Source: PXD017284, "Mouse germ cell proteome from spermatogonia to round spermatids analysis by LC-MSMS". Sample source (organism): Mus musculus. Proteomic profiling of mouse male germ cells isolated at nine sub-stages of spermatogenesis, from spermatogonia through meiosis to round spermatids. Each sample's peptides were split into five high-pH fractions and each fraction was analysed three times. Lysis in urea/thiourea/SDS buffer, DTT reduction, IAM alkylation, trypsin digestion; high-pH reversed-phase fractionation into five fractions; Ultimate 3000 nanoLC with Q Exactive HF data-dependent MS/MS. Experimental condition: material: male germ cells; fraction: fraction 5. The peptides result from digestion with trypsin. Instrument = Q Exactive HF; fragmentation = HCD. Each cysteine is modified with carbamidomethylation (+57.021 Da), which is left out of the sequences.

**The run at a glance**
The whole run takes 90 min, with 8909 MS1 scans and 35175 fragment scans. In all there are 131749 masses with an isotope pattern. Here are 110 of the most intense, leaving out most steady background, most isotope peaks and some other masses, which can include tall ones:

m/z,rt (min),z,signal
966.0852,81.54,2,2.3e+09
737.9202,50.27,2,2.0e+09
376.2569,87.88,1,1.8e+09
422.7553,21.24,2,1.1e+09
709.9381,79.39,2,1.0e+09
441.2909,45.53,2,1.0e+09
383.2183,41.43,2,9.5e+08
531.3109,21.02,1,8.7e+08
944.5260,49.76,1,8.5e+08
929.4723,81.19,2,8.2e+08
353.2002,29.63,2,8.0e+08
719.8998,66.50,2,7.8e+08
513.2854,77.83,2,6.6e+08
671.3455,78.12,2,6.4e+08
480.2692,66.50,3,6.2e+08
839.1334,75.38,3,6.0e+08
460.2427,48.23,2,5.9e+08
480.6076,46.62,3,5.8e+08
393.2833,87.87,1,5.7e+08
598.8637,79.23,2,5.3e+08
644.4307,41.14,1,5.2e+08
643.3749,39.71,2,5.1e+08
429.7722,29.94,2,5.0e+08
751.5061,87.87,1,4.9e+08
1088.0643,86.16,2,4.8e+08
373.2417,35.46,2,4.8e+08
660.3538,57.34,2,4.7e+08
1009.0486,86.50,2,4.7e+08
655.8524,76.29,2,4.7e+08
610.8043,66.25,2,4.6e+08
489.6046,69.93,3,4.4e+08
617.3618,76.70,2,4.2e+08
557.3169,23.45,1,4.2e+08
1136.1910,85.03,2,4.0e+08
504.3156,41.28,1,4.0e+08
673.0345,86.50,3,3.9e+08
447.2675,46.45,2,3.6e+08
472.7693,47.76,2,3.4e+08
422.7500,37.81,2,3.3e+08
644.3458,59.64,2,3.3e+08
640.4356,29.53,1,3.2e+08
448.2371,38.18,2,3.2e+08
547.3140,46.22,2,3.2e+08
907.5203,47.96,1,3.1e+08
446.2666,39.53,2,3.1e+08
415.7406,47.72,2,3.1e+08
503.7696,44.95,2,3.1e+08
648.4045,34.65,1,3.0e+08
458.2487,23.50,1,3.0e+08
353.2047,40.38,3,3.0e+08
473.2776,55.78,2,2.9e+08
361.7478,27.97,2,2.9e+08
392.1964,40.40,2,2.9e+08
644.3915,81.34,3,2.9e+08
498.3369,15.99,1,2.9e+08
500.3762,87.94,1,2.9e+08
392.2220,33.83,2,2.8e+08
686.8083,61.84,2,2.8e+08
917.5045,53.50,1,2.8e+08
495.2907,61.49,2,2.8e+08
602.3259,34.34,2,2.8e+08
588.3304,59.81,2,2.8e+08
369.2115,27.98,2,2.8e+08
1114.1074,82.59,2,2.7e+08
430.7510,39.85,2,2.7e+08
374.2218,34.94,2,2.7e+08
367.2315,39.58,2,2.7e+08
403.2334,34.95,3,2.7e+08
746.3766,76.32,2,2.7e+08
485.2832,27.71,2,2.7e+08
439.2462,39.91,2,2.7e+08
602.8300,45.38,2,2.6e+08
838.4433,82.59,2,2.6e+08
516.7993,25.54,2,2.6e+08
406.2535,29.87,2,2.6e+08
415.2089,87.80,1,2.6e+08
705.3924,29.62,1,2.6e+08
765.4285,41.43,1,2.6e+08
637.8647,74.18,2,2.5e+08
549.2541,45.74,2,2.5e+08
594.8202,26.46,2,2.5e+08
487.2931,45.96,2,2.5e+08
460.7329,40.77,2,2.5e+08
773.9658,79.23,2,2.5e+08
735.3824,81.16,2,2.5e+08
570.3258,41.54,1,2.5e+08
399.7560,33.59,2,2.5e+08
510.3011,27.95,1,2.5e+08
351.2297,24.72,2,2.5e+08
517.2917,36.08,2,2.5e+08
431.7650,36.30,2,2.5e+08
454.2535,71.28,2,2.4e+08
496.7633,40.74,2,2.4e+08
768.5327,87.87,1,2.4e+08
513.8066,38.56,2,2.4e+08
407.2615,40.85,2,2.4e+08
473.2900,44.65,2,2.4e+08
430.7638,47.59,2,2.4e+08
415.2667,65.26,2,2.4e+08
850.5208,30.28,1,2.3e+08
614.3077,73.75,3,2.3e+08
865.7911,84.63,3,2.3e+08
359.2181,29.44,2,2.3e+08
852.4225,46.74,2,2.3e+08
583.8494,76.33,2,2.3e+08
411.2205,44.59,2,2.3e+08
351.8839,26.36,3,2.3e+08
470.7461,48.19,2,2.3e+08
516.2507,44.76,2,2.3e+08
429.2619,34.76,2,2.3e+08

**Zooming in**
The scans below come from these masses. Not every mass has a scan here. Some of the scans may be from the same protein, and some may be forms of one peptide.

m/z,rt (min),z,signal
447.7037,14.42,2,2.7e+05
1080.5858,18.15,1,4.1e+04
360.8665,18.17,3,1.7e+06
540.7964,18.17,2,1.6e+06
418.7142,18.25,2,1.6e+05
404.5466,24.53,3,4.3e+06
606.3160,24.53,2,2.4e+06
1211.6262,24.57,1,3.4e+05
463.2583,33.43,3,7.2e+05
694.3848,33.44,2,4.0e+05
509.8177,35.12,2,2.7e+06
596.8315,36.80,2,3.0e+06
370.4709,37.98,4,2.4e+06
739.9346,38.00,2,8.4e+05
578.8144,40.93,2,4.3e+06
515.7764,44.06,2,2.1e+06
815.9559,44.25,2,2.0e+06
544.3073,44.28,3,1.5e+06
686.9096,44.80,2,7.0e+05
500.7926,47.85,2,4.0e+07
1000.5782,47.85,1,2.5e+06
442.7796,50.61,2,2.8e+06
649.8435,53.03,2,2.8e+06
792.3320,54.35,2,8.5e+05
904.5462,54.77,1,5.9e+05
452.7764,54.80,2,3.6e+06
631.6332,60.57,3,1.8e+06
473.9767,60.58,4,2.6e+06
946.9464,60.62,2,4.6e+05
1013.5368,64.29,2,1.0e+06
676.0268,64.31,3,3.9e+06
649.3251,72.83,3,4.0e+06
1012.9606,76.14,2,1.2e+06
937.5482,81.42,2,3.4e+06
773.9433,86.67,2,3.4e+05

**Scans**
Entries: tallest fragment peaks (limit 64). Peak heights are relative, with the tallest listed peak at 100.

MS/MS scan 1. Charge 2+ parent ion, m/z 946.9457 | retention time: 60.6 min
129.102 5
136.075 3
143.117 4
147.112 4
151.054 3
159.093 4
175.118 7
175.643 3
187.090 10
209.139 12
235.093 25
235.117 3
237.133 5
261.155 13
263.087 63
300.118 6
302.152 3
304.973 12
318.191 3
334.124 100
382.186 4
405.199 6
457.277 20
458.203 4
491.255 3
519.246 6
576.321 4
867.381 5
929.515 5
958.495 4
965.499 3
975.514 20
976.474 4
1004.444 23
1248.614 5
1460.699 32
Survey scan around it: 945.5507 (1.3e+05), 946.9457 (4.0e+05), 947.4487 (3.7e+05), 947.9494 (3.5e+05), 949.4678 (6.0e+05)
Ranking:
- MMAVPDSWPFHHPVNK: 99%
Protein: Transcription initiation factor TFIID subunit 1 (Taf1, Q80UV9)
Assigned peaks: 147.112 -> y1, 261.155 -> y2, 457.277 -> y4, 975.514 -> y8, 1248.614 -> y10, 1460.699 -> y12, 263.087 -> b2, 334.124 -> b3, 129.102 -> y1-H2O, 958.495 -> y8-NH3, 235.093 -> a2, 235.117 -> int. HP, 300.118 -> int. PDS, 302.152 -> int. MAV, 382.186 -> int. PFH, 519.246 -> int. PFHH, 159.093 -> imm W

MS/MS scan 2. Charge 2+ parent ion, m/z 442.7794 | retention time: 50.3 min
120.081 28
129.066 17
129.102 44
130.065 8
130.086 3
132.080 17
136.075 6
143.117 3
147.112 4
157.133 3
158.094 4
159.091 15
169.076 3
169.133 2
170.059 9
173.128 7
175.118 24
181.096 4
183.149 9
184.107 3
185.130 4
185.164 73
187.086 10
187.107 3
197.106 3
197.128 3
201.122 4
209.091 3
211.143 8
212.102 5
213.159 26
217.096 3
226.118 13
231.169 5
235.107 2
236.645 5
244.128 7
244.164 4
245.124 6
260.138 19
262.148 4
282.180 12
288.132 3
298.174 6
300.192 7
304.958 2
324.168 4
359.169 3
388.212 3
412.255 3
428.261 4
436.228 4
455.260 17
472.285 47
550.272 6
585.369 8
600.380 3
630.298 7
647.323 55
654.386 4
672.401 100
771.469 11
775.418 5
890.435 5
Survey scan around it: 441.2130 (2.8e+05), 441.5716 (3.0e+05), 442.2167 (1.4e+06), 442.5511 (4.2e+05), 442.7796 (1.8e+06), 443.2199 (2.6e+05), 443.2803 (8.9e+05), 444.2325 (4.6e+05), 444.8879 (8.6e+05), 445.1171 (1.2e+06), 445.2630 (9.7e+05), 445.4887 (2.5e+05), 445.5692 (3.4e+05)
Ranking:
- LVSLPLSR: 99%
Protein: Chromatin accessibility complex protein 1 (Chrac1, Q9JKP8)
Assigned peaks: 175.118 -> y1, 262.148 -> y2, 472.285 -> y4, 236.645 -> y4++, 585.369 -> y5, 672.401 -> y6, 771.469 -> y7, 213.159 -> b2, 300.192 -> b3, 158.094 -> y1-NH3, 245.124 -> y2-NH3, 455.260 -> y4-NH3, 654.386 -> y6-H2O, 282.180 -> b3-H2O, 185.164 -> a2, 173.128 -> int. SL-CO, 183.149 -> int. LP-CO, 187.107 -> int. VS, 201.122 -> int. SL, 211.143 -> int. LP, 298.174 -> int. SLP

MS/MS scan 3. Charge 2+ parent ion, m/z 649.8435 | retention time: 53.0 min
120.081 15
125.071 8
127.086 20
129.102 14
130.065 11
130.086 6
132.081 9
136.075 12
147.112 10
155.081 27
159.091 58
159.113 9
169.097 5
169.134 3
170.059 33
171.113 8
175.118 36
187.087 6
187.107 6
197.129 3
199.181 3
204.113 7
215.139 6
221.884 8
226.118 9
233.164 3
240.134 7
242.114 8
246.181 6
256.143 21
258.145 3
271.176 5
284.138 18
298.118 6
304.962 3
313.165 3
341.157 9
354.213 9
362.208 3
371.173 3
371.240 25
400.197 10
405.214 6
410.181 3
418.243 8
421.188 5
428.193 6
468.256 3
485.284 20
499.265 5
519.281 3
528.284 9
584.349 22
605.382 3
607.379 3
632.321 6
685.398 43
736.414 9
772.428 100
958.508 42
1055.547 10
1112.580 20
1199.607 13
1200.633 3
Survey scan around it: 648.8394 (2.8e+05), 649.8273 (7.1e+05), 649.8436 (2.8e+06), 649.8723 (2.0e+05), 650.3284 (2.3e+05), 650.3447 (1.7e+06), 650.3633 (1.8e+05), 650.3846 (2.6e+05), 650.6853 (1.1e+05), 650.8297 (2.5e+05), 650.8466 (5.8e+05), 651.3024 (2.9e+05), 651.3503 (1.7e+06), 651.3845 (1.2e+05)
Ranking:
- VSGPWSTVNPVR: 99%
Protein: Reproductive homeobox 2A (Rhox2a, Q9D4Y3)
Assigned peaks: 175.118 -> y1, 371.240 -> y3, 485.284 -> y4, 584.349 -> y5, 685.398 -> y6, 772.428 -> y7, 958.508 -> y8, 528.284 -> y9++, 1112.580 -> y10, 1199.607 -> y11, 187.107 -> b2, 354.213 -> y3-NH3, 468.256 -> y4-NH3, 519.281 -> y9-H2O++, 169.097 -> b2-H2O, 226.118 -> b3-H2O, 159.113 -> a2, 127.086 -> int. GP-CO, 155.081 -> int. GP, 169.134 -> int. PV-CO, 197.129 -> int. PV, 242.114 -> int. SGP, 256.143 -> int. PW-CO, 284.138 -> int. PW, 341.157 -> int. GPW, 371.173 -> int. PWS, 428.193 -> int. SGPW, 159.091 -> imm W

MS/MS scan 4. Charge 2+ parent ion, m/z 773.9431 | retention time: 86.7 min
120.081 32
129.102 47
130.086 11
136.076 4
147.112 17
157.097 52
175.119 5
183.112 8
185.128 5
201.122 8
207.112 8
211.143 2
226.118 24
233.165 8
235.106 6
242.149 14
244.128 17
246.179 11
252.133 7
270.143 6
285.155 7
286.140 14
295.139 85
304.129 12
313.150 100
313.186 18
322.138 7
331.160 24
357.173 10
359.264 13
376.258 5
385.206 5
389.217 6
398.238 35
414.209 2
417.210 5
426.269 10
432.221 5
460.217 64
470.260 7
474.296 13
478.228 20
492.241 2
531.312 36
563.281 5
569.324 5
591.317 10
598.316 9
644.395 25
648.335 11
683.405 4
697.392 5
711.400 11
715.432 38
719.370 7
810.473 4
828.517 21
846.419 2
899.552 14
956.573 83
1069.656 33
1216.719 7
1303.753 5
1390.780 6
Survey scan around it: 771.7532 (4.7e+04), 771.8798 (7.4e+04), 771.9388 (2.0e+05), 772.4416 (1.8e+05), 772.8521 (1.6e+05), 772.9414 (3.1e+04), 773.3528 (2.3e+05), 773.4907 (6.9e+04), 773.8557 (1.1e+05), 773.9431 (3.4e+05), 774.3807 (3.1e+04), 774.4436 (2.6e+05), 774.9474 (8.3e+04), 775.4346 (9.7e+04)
Ranking:
- [+43.0058]-LSSFIGAIAIGDLVK: 90%
Protein: T-complex protein 1 subunit beta (Cct2, P80314)
Assigned peaks: 147.112 -> y1, 246.179 -> y2, 359.264 -> y3, 531.312 -> y5, 644.395 -> y6, 715.432 -> y7, 828.517 -> y8, 899.552 -> y9, 956.573 -> y10, 1069.656 -> y11, 1216.719 -> y12, 1303.753 -> y13, 1390.780 -> y14, 157.097 -> b1, 244.128 -> b2, 331.160 -> b3, 478.228 -> b4, 591.317 -> b5, 648.335 -> b6, 719.370 -> b7, 130.086 -> y1-NH3, 226.118 -> b2-H2O, 313.150 -> b3-H2O, 460.217 -> b4-H2O, 129.102 -> a1, 185.128 -> int. AI, 207.112 -> int. SF-CO, 235.106 -> int. SF, 242.149 -> int. IGA, 286.140 -> int. IGD, 304.129 -> int. SSF-H2O, 313.186 -> int. GAIA, 322.138 -> int. SSF, 357.173 -> int. AIGD, 385.206 -> int. GDLV, 389.217 -> int. FIGA, 120.081 -> imm F

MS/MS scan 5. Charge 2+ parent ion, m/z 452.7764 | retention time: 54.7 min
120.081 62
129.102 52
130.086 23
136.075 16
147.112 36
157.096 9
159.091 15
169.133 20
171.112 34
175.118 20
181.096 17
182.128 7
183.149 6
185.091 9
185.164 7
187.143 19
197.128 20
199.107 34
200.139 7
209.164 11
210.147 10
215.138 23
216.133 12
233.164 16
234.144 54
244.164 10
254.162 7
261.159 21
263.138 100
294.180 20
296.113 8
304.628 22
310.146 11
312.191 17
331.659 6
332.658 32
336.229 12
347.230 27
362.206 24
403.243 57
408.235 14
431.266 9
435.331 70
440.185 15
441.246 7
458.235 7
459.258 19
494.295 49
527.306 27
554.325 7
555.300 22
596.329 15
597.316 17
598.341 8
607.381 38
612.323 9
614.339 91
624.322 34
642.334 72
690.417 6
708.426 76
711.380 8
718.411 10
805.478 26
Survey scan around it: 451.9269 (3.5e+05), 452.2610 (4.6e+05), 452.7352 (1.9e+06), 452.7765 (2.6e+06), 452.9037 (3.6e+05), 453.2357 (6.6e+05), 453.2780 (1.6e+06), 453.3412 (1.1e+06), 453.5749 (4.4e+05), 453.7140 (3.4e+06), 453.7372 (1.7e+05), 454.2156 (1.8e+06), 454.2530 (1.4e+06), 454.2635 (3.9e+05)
Ranking:
- VPTIFLSK: 99%
Protein: Phosphofurin acidic cluster sorting protein 1 (Pacs1, Q8K212)
Assigned peaks: 147.112 -> y1, 234.144 -> y2, 347.230 -> y3, 494.295 -> y4, 607.381 -> y5, 708.426 -> y6, 805.478 -> y7, 403.243 -> y7++, 197.128 -> b2, 129.102 -> y1-H2O, 130.086 -> y1-NH3, 216.133 -> y2-H2O, 690.417 -> y6-H2O, 169.133 -> a2, 294.180 -> int. PTI-H2O, 312.191 -> int. PTI, 362.206 -> int. TIF, 459.258 -> int. PTIF, 120.081 -> imm F

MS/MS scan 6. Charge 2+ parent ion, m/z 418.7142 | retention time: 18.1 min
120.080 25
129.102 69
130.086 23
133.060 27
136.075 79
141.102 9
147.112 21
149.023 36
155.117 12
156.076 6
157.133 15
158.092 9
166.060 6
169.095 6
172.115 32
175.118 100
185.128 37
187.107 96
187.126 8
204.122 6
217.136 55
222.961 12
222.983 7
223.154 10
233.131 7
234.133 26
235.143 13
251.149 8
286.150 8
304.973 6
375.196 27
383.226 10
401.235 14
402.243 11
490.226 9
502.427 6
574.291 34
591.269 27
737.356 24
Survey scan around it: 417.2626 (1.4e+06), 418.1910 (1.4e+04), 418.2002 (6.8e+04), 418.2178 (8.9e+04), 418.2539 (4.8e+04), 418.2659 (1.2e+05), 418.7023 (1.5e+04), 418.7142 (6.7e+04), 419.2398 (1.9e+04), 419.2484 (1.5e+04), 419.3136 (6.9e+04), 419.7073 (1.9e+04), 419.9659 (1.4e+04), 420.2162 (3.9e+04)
Ranking:
- VSFQEAR: 70%
Protein: Chondrolectin (Chodl, Q9CXM0), if the peptide is right
Assigned peaks: 175.118 -> y1, 375.196 -> y3, 737.356 -> y6, 187.107 -> b2, 591.269 -> b5, 158.092 -> y1-NH3, 169.095 -> b2-H2O, 120.080 -> imm F

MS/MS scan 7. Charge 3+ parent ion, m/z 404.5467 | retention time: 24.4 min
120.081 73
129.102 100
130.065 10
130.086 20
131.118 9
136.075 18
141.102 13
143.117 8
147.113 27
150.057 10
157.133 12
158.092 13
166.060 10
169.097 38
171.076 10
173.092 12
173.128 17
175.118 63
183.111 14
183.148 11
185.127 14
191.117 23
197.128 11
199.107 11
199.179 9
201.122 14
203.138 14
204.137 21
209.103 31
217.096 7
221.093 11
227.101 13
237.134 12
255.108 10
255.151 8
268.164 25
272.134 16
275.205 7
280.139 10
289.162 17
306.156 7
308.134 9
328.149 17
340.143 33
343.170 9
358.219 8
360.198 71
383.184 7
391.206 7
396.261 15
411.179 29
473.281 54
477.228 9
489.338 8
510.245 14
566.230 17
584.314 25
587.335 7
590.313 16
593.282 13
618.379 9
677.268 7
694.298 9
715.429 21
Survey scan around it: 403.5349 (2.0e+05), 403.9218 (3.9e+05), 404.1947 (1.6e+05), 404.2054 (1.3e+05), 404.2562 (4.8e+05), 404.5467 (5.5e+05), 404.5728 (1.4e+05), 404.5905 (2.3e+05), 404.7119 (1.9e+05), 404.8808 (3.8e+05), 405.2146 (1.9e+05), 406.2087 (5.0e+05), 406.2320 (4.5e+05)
Ranking:
- MAHAVTQLANR: 99%
Protein: T-complex protein 1 subunit beta (Cct2, P80314)
Assigned peaks: 175.118 -> y1, 289.162 -> y2, 360.198 -> y3, 473.281 -> y4, 340.143 -> b3, 411.179 -> b4, 510.245 -> b5, 158.092 -> y1-NH3, 272.134 -> y2-NH3, 343.170 -> y3-NH3, 584.314 -> y5-NH3, 593.282 -> b6-H2O, 383.184 -> a4, 280.139 -> int. AHA

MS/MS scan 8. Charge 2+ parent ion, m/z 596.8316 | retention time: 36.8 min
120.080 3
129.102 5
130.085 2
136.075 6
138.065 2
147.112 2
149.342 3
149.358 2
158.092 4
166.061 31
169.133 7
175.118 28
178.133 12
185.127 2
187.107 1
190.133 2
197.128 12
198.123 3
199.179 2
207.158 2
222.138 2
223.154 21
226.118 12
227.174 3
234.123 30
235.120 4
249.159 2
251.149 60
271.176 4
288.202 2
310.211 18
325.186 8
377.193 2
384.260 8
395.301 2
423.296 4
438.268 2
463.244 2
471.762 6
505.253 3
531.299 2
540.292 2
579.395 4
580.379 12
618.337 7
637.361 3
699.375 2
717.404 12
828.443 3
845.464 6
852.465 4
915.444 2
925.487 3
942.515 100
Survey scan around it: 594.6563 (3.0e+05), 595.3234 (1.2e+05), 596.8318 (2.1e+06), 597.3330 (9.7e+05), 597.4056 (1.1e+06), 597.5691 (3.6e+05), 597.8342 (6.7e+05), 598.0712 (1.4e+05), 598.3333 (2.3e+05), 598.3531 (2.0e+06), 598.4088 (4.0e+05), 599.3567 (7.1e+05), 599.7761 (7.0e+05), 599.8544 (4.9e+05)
Ranking:
- LHPQVLQAMR: 99%
Protein: NADH dehydrogenase [ubiquinone] 1 alpha subcomplex assembly factor 3 (Ndufaf3, Q9JKL4)
Assigned peaks: 175.118 -> y1, 377.193 -> y3, 505.253 -> y4, 618.337 -> y5, 717.404 -> y6, 845.464 -> y7, 942.515 -> y8, 471.762 -> y8++, 540.292 -> y9++, 251.149 -> b2, 158.092 -> y1-NH3, 828.443 -> y7-NH3, 925.487 -> y8-NH3, 463.244 -> y8-NH3++, 223.154 -> a2, 198.123 -> int. PQ-CO, 226.118 -> int. PQ, 235.120 -> int. HP, 325.186 -> int. PQV, 438.268 -> int. PQVL, 637.361 -> int. PQVLQA

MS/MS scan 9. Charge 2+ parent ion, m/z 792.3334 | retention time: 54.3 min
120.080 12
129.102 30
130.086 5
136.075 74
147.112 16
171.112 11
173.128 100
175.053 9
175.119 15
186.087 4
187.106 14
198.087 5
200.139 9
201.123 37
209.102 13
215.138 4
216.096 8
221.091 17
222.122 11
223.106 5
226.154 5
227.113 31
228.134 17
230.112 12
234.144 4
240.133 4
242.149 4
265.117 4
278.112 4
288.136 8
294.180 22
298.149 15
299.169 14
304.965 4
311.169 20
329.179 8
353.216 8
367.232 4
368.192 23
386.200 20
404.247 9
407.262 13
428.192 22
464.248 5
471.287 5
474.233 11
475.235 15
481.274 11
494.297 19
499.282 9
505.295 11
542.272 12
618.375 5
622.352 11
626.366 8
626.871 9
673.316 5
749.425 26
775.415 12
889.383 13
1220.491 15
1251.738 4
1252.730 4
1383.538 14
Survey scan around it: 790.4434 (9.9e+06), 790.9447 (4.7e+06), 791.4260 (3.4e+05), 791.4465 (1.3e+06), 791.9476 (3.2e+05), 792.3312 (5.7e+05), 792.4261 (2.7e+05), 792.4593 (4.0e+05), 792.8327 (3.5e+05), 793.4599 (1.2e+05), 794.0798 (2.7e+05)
Ranking:
- TVYGGGCSEMLMAHA: 99%
Protein: T-complex protein 1 subunit beta (Cct2, P80314)
Assigned peaks: 227.113 -> y2, 298.149 -> y3, 542.272 -> y5, 673.316 -> y6, 889.383 -> y8, 1220.491 -> y12, 1383.538 -> y13, 201.123 -> b2, 209.102 -> y2-H2O, 173.128 -> a2, 278.112 -> int. YGG, 136.075 -> imm Y

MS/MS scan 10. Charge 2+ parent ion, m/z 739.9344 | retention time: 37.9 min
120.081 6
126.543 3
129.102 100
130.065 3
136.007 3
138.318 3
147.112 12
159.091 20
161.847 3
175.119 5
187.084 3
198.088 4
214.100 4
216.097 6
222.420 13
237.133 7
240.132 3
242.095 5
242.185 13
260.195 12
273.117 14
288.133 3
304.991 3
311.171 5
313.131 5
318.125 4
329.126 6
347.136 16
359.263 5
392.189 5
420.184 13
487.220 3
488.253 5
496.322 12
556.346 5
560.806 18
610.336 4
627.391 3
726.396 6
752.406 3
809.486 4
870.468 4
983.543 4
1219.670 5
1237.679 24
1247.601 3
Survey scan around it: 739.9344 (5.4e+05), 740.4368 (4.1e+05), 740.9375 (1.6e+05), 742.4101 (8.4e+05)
Ranking:
- LKGSGNLEAIHVIK: 99%
Protein: T-complex protein 1 subunit beta (Cct2, P80314)
Assigned peaks: 147.112 -> y1, 260.195 -> y2, 359.263 -> y3, 496.322 -> y4, 809.486 -> y7, 1237.679 -> y12, 242.185 -> b2, 870.468 -> b9, 983.543 -> b10, 560.806 -> b11++, 1219.670 -> b12, 610.336 -> b12++, 129.102 -> y1-H2O

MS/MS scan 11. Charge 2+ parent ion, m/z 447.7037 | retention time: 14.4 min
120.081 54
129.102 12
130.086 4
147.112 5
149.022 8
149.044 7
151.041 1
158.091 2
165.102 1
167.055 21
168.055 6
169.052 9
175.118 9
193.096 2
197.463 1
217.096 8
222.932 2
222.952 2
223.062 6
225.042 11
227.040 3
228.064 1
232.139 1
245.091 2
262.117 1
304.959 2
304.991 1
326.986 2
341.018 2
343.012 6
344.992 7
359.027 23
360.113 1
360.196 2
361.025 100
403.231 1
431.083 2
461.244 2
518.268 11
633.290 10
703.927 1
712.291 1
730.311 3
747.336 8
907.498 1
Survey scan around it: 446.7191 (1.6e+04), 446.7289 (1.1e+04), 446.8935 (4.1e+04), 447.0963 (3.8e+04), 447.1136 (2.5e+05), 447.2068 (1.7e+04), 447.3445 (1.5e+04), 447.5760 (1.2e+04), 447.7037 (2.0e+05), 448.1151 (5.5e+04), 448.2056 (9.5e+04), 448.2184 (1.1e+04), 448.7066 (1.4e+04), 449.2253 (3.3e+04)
Ranking:
- FNDGTQGR: 99%
Protein: Phosphoacetylglucosamine mutase (Pgm3, Q9CYR6)
Assigned peaks: 175.118 -> y1, 232.139 -> y2, 360.196 -> y3, 461.244 -> y4, 518.268 -> y5, 633.290 -> y6, 747.336 -> y7, 262.117 -> b2, 158.091 -> y1-NH3, 730.311 -> y7-NH3, 245.091 -> b2-NH3, 360.113 -> b3-NH3, 120.081 -> imm F

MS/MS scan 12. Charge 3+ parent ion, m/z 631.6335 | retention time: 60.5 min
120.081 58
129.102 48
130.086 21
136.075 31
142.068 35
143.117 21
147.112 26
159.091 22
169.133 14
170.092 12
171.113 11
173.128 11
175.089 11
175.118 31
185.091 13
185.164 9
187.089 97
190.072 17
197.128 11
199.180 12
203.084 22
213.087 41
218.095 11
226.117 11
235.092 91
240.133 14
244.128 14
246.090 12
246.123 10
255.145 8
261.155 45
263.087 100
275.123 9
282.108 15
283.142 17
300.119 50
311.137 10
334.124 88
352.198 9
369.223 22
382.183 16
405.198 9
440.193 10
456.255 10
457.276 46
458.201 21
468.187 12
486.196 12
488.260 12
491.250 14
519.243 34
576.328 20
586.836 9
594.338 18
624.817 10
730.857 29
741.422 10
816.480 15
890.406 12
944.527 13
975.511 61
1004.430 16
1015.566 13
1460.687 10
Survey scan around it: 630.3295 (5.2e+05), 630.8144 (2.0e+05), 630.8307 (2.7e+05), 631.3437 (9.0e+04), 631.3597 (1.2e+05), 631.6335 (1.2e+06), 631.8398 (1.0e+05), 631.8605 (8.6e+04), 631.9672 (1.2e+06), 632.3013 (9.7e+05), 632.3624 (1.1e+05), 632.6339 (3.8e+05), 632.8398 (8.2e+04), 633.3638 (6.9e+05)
Same neutral mass as scan 1, in a different charge state and at about the same time. Shared peaks include that scan's b2, b3, y1, y2, y4, y8 and y12.
Ranking:
- MMAVPDSWPFHHPVNK: 99%
Protein: Transcription initiation factor TFIID subunit 1 (Taf1, Q80UV9)
Assigned peaks: 147.112 -> y1, 261.155 -> y2, 457.276 -> y4, 594.338 -> y5, 975.511 -> y8, 488.260 -> y8++, 624.817 -> y10++, 1460.687 -> y12, 730.857 -> y12++, 263.087 -> b2, 334.124 -> b3, 129.102 -> y1-H2O, 130.086 -> y1-NH3, 244.128 -> y2-NH3, 235.092 -> a2, 143.117 -> int. AV-CO, 169.133 -> int. VP-CO, 171.113 -> int. AV, 175.089 -> int. MA-CO, 185.091 -> int. PD-CO, 197.128 -> int. VP, 203.084 -> int. MA, 213.087 -> int. PD, 275.123 -> int. HH, 282.108 -> int. PDS-H2O, 300.119 -> int. PDS, 382.183 -> int. PFH, 486.196 -> int. PDSW, 519.243 -> int. PFHH, 120.081 -> imm F, 159.091 -> imm W

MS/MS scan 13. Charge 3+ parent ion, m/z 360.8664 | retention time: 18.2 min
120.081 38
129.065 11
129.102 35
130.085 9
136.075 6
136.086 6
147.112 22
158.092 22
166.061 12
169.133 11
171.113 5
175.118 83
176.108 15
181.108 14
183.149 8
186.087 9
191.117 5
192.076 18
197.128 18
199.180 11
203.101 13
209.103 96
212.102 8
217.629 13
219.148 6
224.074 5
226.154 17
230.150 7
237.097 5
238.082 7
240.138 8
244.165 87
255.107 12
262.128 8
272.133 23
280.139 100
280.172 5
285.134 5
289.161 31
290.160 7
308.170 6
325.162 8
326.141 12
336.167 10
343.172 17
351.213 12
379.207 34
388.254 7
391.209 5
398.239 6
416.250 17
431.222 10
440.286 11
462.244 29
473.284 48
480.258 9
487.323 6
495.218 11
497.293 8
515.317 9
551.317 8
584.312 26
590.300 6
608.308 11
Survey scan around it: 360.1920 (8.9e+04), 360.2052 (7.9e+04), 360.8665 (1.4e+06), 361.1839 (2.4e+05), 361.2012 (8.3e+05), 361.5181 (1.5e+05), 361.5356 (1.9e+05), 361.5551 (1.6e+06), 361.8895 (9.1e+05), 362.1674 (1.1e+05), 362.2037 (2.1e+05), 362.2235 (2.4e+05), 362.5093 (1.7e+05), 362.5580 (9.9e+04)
Compared with scan 7, the neutral mass is about 131.04 Da lighter. Recurring here: that scan's y1, y2 and y4. Moved by the same mass: that scan's b3 to 209.103 (b2 here), b4 to 280.139 (b3 here), b5 to 379.207 (b4 here).
Ranking:
- AHAVTQLANR: 99%
Protein: T-complex protein 1 subunit beta (Cct2, P80314)
Assigned peaks: 175.118 -> y1, 289.161 -> y2, 473.284 -> y4, 209.103 -> b2, 280.139 -> b3, 379.207 -> b4, 480.258 -> b5, 608.308 -> b6, 158.092 -> y1-NH3, 272.133 -> y2-NH3, 343.172 -> y3-NH3, 584.312 -> y5-NH3, 262.128 -> b3-H2O, 462.244 -> b5-H2O, 590.300 -> b6-H2O, 181.108 -> a2, 351.213 -> a4, 171.113 -> int. AV, 186.087 -> int. AN, 308.170 -> int. HAV

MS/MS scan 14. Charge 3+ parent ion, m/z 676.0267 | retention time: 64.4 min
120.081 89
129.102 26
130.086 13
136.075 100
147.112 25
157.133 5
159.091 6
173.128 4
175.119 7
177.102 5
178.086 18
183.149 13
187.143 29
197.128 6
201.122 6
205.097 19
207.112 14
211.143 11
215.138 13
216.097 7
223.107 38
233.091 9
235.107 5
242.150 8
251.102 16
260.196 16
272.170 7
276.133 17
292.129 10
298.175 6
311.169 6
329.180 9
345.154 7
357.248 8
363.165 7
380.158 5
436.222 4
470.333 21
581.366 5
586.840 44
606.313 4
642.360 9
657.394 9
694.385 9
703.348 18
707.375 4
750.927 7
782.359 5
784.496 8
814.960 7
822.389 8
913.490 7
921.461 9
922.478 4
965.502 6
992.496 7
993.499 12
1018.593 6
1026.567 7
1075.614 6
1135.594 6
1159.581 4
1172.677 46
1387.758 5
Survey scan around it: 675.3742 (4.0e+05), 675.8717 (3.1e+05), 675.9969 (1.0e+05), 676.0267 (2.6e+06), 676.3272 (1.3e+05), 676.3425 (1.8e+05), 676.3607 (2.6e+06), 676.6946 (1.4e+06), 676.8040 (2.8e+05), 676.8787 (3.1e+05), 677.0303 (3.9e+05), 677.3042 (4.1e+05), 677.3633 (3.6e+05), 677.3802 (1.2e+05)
Ranking:
- YSFGALSQPGPHSVQPLLK: 99%
Protein: Transcription initiation factor TFIID subunit 1 (Taf1, Q80UV9)
Assigned peaks: 147.112 -> y1, 260.196 -> y2, 187.143 -> y3++, 470.333 -> y4, 784.496 -> y7, 1018.593 -> y9, 1075.614 -> y10, 1172.677 -> y11, 586.840 -> y11++, 1387.758 -> y13, 694.385 -> y13++, 750.927 -> y14++, 814.960 -> y16++, 251.102 -> b2, 129.102 -> y1-H2O, 130.086 -> y1-NH3, 581.366 -> y5-NH3, 642.360 -> y12-NH3++, 233.091 -> b2-H2O, 380.158 -> b3-H2O, 223.107 -> a2, 173.128 -> int. LS-CO, 177.102 -> int. FG-CO, 183.149 -> int. PL-CO, 201.122 -> int. LS, 205.097 -> int. FG, 207.112 -> int. SF-CO, 211.143 -> int. PL, 216.097 -> int. SQ, 235.107 -> int. SF, 242.150 -> int. GAL, 276.133 -> int. FGA, 292.129 -> int. SFG, 311.169 -> int. LSQ-H2O, 329.180 -> int. LSQ, 363.165 -> int. SFGA, 120.081 -> imm F, 136.075 -> imm Y

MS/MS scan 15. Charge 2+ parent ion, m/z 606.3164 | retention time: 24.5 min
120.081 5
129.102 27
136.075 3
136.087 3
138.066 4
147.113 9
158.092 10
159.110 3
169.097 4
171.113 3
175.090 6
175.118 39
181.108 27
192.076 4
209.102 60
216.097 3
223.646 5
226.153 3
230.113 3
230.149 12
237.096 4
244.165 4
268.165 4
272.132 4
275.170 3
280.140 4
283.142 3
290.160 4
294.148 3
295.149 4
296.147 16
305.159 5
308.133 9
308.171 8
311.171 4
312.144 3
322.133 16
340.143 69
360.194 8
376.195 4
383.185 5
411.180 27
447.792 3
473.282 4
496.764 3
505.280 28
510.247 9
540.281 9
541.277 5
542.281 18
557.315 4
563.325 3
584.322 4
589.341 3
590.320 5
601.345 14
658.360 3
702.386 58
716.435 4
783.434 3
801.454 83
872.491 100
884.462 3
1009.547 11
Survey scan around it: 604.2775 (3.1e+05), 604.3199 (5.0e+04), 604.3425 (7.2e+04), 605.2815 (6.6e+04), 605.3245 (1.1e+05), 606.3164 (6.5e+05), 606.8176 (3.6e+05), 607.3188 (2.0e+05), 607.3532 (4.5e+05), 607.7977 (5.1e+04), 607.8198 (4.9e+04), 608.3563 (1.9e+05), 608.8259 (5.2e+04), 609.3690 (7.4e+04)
Same neutral mass as scan 7, at another charge and at about the same time. Recurring here: that scan's b3, b4, b5, y1, y3 and y4.
Ranking:
- MAHAVTQLANR: 99%
Protein: T-complex protein 1 subunit beta (Cct2, P80314)
Assigned peaks: 175.118 -> y1, 360.194 -> y3, 473.282 -> y4, 601.345 -> y5, 702.386 -> y6, 801.454 -> y7, 872.491 -> y8, 1009.547 -> y9, 505.280 -> y9++, 340.143 -> b3, 411.180 -> b4, 510.247 -> b5, 158.092 -> y1-NH3, 272.132 -> y2-NH3, 496.764 -> y9-NH3++, 322.133 -> b3-H2O, 175.090 -> a2, 312.144 -> a3, 383.185 -> a4, 171.113 -> int. AV, 181.108 -> int. AH-CO, 209.102 -> int. AH, 230.113 -> int. TQ, 280.140 -> int. AHA, 308.171 -> int. HAV

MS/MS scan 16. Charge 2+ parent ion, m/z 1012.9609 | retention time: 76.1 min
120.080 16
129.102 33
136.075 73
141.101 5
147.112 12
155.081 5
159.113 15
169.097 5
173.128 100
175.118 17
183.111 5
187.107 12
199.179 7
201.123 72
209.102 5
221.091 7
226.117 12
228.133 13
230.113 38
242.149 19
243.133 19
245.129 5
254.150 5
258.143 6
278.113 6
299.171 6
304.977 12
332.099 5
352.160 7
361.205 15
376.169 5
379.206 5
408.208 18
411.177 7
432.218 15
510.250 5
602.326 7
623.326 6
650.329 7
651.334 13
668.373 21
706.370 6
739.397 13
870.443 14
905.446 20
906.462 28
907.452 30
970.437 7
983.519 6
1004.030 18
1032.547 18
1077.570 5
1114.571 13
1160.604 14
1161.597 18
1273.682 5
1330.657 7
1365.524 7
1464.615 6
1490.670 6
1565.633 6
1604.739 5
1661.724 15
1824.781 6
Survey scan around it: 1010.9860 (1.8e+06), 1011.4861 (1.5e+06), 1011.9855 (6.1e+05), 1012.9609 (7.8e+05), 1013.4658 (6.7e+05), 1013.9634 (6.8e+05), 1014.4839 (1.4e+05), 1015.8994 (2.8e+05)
Relative to scan 9, this peptide measures about 441.26 Da heavier. Recurring here: that scan's b2. Moved by the same mass: that scan's y2 to 668.373 (y6 here), y3 to 739.397 (y7 here), y5 to 983.519 (y9 here), y6 to 1114.571 (y10 here), y8 to 1330.657 (y12 here).
Ranking:
- TVYGGGCSEMLMAHAVTQL: 99%
Protein: T-complex protein 1 subunit beta (Cct2, P80314)
Assigned peaks: 361.205 -> y3, 668.373 -> y6, 739.397 -> y7, 870.443 -> y8, 983.519 -> y9, 1114.571 -> y10, 1330.657 -> y12, 1490.670 -> y13, 1604.739 -> y15, 1661.724 -> y16, 1824.781 -> y17, 201.123 -> b2, 1565.633 -> b15, 242.149 -> y2-H2O, 243.133 -> y2-NH3, 651.334 -> y6-NH3, 183.111 -> b2-H2O, 173.128 -> a2, 209.102 -> int. AH, 221.091 -> int. YG, 230.113 -> int. TQ, 245.129 -> int. ML, 278.113 -> int. YGG, 332.099 -> int. GGGC, 376.169 -> int. MLM, 379.206 -> int. AHAV, 411.177 -> int. MAHA, 136.075 -> imm Y

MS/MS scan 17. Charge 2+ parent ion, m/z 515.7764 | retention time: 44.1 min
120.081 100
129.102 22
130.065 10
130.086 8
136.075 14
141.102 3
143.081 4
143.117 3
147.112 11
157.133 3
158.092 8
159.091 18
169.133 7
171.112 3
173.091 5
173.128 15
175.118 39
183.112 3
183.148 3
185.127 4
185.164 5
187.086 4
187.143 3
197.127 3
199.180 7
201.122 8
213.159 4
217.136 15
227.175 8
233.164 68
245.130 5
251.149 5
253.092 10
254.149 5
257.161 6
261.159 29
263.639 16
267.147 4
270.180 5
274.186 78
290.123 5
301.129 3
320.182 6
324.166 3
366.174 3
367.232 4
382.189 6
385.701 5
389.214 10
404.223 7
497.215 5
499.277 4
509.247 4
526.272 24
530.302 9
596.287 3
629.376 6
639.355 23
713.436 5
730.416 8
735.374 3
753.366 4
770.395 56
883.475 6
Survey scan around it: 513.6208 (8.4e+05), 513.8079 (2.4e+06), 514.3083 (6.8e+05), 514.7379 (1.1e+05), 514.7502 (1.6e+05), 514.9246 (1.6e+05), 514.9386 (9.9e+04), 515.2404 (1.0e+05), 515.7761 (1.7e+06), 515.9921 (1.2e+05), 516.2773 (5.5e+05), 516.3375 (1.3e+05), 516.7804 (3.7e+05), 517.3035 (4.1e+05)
Ranking:
- FIMLHDVR: 99%
Protein: Trafficking protein particle complex subunit 2 (Trappc2, Q9CQP2)
Assigned peaks: 175.118 -> y1, 274.186 -> y2, 389.214 -> y3, 526.272 -> y4, 263.639 -> y4++, 639.355 -> y5, 320.182 -> y5++, 770.395 -> y6, 385.701 -> y6++, 883.475 -> y7, 261.159 -> b2, 158.092 -> y1-NH3, 257.161 -> y2-NH3, 509.247 -> y4-NH3, 753.366 -> y6-NH3, 233.164 -> a2, 217.136 -> int. IM-CO, 245.130 -> int. IM, 251.149 -> int. LH, 253.092 -> int. HD, 366.174 -> int. LHD, 382.189 -> int. MLH, 497.215 -> int. MLHD, 120.081 -> imm F

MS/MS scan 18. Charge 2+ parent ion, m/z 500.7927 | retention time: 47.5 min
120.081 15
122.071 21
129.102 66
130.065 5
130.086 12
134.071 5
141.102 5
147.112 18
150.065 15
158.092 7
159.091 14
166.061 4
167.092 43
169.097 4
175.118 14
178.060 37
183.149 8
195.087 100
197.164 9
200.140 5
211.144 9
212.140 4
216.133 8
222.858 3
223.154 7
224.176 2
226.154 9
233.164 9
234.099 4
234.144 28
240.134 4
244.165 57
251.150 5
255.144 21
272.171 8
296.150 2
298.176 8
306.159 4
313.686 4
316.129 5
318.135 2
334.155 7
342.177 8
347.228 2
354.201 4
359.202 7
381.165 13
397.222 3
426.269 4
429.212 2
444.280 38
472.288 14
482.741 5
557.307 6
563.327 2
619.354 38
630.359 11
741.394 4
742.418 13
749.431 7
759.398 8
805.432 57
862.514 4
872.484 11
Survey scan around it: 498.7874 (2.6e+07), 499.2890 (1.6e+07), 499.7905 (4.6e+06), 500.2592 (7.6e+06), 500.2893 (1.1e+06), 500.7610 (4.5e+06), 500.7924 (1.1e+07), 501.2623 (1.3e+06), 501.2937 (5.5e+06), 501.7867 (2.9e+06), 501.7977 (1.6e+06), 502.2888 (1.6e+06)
Ranking:
- KLEWPLSK: 99%
Protein: Glyoxalase domain-containing protein 4 (Glod4, Q9CPV4)
Assigned peaks: 147.112 -> y1, 234.144 -> y2, 347.228 -> y3, 444.280 -> y4, 630.359 -> y5, 759.398 -> y6, 872.484 -> y7, 557.307 -> b4, 129.102 -> y1-H2O, 130.086 -> y1-NH3, 216.133 -> y2-H2O, 426.269 -> y4-H2O, 741.394 -> y6-H2O, 224.176 -> b2-H2O, 354.201 -> b3-NH3, 749.431 -> b6-H2O, 298.176 -> int. PLS, 397.222 -> int. WPL, 429.212 -> int. LEW, 159.091 -> imm W

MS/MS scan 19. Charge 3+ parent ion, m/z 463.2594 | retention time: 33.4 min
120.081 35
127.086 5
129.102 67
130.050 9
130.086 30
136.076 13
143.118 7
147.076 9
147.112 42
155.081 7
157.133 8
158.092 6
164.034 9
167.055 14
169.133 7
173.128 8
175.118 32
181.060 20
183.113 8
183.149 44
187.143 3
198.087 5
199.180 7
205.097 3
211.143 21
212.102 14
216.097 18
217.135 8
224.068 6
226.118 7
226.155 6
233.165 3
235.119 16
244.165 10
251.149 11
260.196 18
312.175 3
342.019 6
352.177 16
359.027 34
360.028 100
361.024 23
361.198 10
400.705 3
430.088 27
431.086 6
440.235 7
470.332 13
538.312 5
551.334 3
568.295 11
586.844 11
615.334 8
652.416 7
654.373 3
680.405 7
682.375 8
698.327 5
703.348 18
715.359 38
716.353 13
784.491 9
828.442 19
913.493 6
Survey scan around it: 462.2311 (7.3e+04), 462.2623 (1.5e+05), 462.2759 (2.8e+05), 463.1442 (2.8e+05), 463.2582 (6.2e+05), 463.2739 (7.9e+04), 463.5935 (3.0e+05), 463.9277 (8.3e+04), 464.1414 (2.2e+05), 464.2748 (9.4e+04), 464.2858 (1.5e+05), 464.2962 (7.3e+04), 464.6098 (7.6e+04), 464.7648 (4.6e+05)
Against scan 14, the neutral mass is about 638.30 Da lighter. Recurring here: that scan's y1, y2, y3++, y4, y7 and y11++.
Ranking:
- SQPGPHSVQPLLK: 99%
Protein: Transcription initiation factor TFIID subunit 1 (Taf1, Q80UV9)
Assigned peaks: 147.112 -> y1, 260.196 -> y2, 187.143 -> y3++, 470.332 -> y4, 784.491 -> y7, 538.312 -> y10++, 586.844 -> y11++, 216.097 -> b2, 129.102 -> y1-H2O, 130.086 -> y1-NH3, 198.087 -> b2-H2O

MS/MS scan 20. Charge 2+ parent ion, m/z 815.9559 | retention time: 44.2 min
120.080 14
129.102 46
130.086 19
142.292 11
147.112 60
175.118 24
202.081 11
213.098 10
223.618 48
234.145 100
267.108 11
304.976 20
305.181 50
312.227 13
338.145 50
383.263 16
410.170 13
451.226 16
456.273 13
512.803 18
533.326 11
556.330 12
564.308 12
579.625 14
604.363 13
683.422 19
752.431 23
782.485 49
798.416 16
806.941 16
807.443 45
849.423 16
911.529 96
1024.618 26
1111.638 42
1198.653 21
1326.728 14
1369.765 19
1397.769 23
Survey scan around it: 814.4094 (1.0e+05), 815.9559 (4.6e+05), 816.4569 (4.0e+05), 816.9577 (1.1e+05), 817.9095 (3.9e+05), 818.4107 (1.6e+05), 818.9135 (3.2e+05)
Ranking:
- RLVSQVVELSSQASK: 99%
Protein: HAUS augmin-like complex subunit 8 (Haus8, Q99L00)
Assigned peaks: 147.112 -> y1, 234.145 -> y2, 305.181 -> y3, 849.423 -> y8, 683.422 -> b6, 782.485 -> b7, 911.529 -> b8, 456.273 -> b8++, 1024.618 -> b9, 512.803 -> b9++, 1111.638 -> b10, 556.330 -> b10++, 1326.728 -> b12, 1397.769 -> b13, 129.102 -> y1-H2O, 130.086 -> y1-NH3, 806.941 -> prec-H2O++, 807.443 -> prec-NH3++

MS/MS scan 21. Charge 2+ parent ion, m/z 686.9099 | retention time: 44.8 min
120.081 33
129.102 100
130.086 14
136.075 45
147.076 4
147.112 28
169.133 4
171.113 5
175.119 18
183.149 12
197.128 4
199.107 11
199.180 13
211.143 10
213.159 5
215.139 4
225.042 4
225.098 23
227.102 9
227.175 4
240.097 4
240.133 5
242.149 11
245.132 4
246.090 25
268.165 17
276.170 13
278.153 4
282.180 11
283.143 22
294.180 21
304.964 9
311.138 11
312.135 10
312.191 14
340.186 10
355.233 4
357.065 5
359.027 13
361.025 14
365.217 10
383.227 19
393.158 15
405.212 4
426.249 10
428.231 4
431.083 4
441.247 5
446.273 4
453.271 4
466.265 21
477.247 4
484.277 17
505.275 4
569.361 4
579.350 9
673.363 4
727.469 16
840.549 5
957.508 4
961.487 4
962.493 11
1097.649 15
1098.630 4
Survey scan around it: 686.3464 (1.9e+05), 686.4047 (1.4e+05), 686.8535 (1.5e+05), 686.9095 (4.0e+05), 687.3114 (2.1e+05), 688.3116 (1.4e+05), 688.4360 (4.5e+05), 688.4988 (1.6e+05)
Ranking:
- FKEQLPEILKK: 99%
Protein: Melanoma-associated antigen B4 (Mageb4, A2A9R3)
Assigned peaks: 147.112 -> y1, 727.469 -> y6, 840.549 -> y7, 1097.649 -> y9, 276.170 -> b2, 405.212 -> b3, 129.102 -> y1-H2O, 130.086 -> y1-NH3, 355.233 -> y6-H2O++, 120.081 -> imm F

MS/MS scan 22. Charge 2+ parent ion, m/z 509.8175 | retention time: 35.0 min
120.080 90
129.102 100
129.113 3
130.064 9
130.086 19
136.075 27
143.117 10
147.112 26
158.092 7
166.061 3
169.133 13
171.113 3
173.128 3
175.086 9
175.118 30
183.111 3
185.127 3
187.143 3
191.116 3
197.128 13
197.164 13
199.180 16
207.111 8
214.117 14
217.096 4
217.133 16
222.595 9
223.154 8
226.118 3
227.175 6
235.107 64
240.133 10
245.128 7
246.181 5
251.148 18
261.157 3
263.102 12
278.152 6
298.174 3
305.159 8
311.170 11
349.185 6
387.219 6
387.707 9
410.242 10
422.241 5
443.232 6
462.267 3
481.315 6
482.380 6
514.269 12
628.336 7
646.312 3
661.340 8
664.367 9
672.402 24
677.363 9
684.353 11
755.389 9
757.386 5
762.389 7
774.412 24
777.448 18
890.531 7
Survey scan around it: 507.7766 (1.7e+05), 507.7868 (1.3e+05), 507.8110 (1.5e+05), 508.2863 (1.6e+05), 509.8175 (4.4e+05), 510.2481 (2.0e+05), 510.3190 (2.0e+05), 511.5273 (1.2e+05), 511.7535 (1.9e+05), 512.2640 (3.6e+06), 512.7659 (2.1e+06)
Ranking:
- KIITTLAMK: 90%
Protein: Fibronectin type III and SPRY domain-containing protein 1 (Fsd1, Q7TPM6)
Assigned peaks: 147.112 -> y1, 278.152 -> y2, 349.185 -> y3, 462.267 -> y4, 664.367 -> y6, 777.448 -> y7, 890.531 -> y8, 129.102 -> y1-H2O, 130.086 -> y1-NH3

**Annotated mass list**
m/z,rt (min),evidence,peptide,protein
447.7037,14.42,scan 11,FNDGTQGR,Pgm3
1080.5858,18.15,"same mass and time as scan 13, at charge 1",AHAVTQLANR,Cct2
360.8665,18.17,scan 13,AHAVTQLANR,Cct2
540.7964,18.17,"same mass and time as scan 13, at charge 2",AHAVTQLANR,Cct2
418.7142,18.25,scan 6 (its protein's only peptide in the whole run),VSFQEAR (uncertain),"Chodl, if the peptide is right (rests on one peptide)"
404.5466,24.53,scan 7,MAHAVTQLANR,Cct2
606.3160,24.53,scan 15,MAHAVTQLANR,Cct2
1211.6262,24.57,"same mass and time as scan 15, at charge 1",MAHAVTQLANR,Cct2
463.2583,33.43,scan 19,SQPGPHSVQPLLK,Taf1
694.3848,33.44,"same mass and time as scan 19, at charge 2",SQPGPHSVQPLLK,Taf1
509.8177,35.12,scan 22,KIITTLAMK,Fsd1
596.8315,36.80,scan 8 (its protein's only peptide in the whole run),LHPQVLQAMR,Ndufaf3 (rests on one peptide)
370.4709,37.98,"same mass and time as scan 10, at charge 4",LKGSGNLEAIHVIK,Cct2
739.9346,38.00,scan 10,LKGSGNLEAIHVIK,Cct2
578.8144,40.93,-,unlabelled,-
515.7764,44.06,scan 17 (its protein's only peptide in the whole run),FIMLHDVR,Trappc2 (rests on one peptide)
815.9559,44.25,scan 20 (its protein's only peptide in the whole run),RLVSQVVELSSQASK,Haus8 (rests on one peptide)
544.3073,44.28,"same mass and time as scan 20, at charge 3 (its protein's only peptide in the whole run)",RLVSQVVELSSQASK,Haus8 (rests on one peptide)
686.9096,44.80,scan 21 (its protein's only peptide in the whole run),FKEQLPEILKK,Mageb4 (rests on one peptide)
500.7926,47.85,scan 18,KLEWPLSK,Glod4
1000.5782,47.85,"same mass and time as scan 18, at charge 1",KLEWPLSK,Glod4
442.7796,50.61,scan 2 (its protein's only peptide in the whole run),LVSLPLSR,Chrac1 (rests on one peptide)
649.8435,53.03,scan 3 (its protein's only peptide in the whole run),VSGPWSTVNPVR,Rhox2a (rests on one peptide)
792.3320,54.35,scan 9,TVYGGGCSEMLMAHA,Cct2
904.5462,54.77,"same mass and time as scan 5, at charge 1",VPTIFLSK,Pacs1
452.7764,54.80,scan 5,VPTIFLSK,Pacs1
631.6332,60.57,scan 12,MMAVPDSWPFHHPVNK,Taf1
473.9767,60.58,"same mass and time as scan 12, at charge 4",MMAVPDSWPFHHPVNK,Taf1
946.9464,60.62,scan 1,MMAVPDSWPFHHPVNK,Taf1
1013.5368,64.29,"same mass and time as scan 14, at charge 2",YSFGALSQPGPHSVQPLLK,Taf1
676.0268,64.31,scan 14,YSFGALSQPGPHSVQPLLK,Taf1
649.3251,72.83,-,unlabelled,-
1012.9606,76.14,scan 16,TVYGGGCSEMLMAHAVTQL,Cct2
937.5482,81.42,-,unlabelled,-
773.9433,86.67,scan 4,[+43.0058]-LSSFIGAIAIGDLVK,Cct2

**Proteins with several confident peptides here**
- Scans 1, 12, 14 and 19: 3 peptides of Transcription initiation factor TFIID subunit 1 (Taf1, Q80UV9). These scans cover residues 644-662 and 1540-1555 of its 1891 residues.
- Scans 4, 7, 9, 10, 13, 15 and 16: 6 peptides of T-complex protein 1 subunit beta (Cct2, P80314). These scans cover residues 26-40, 190-203 and 406-427 of its 535 residues.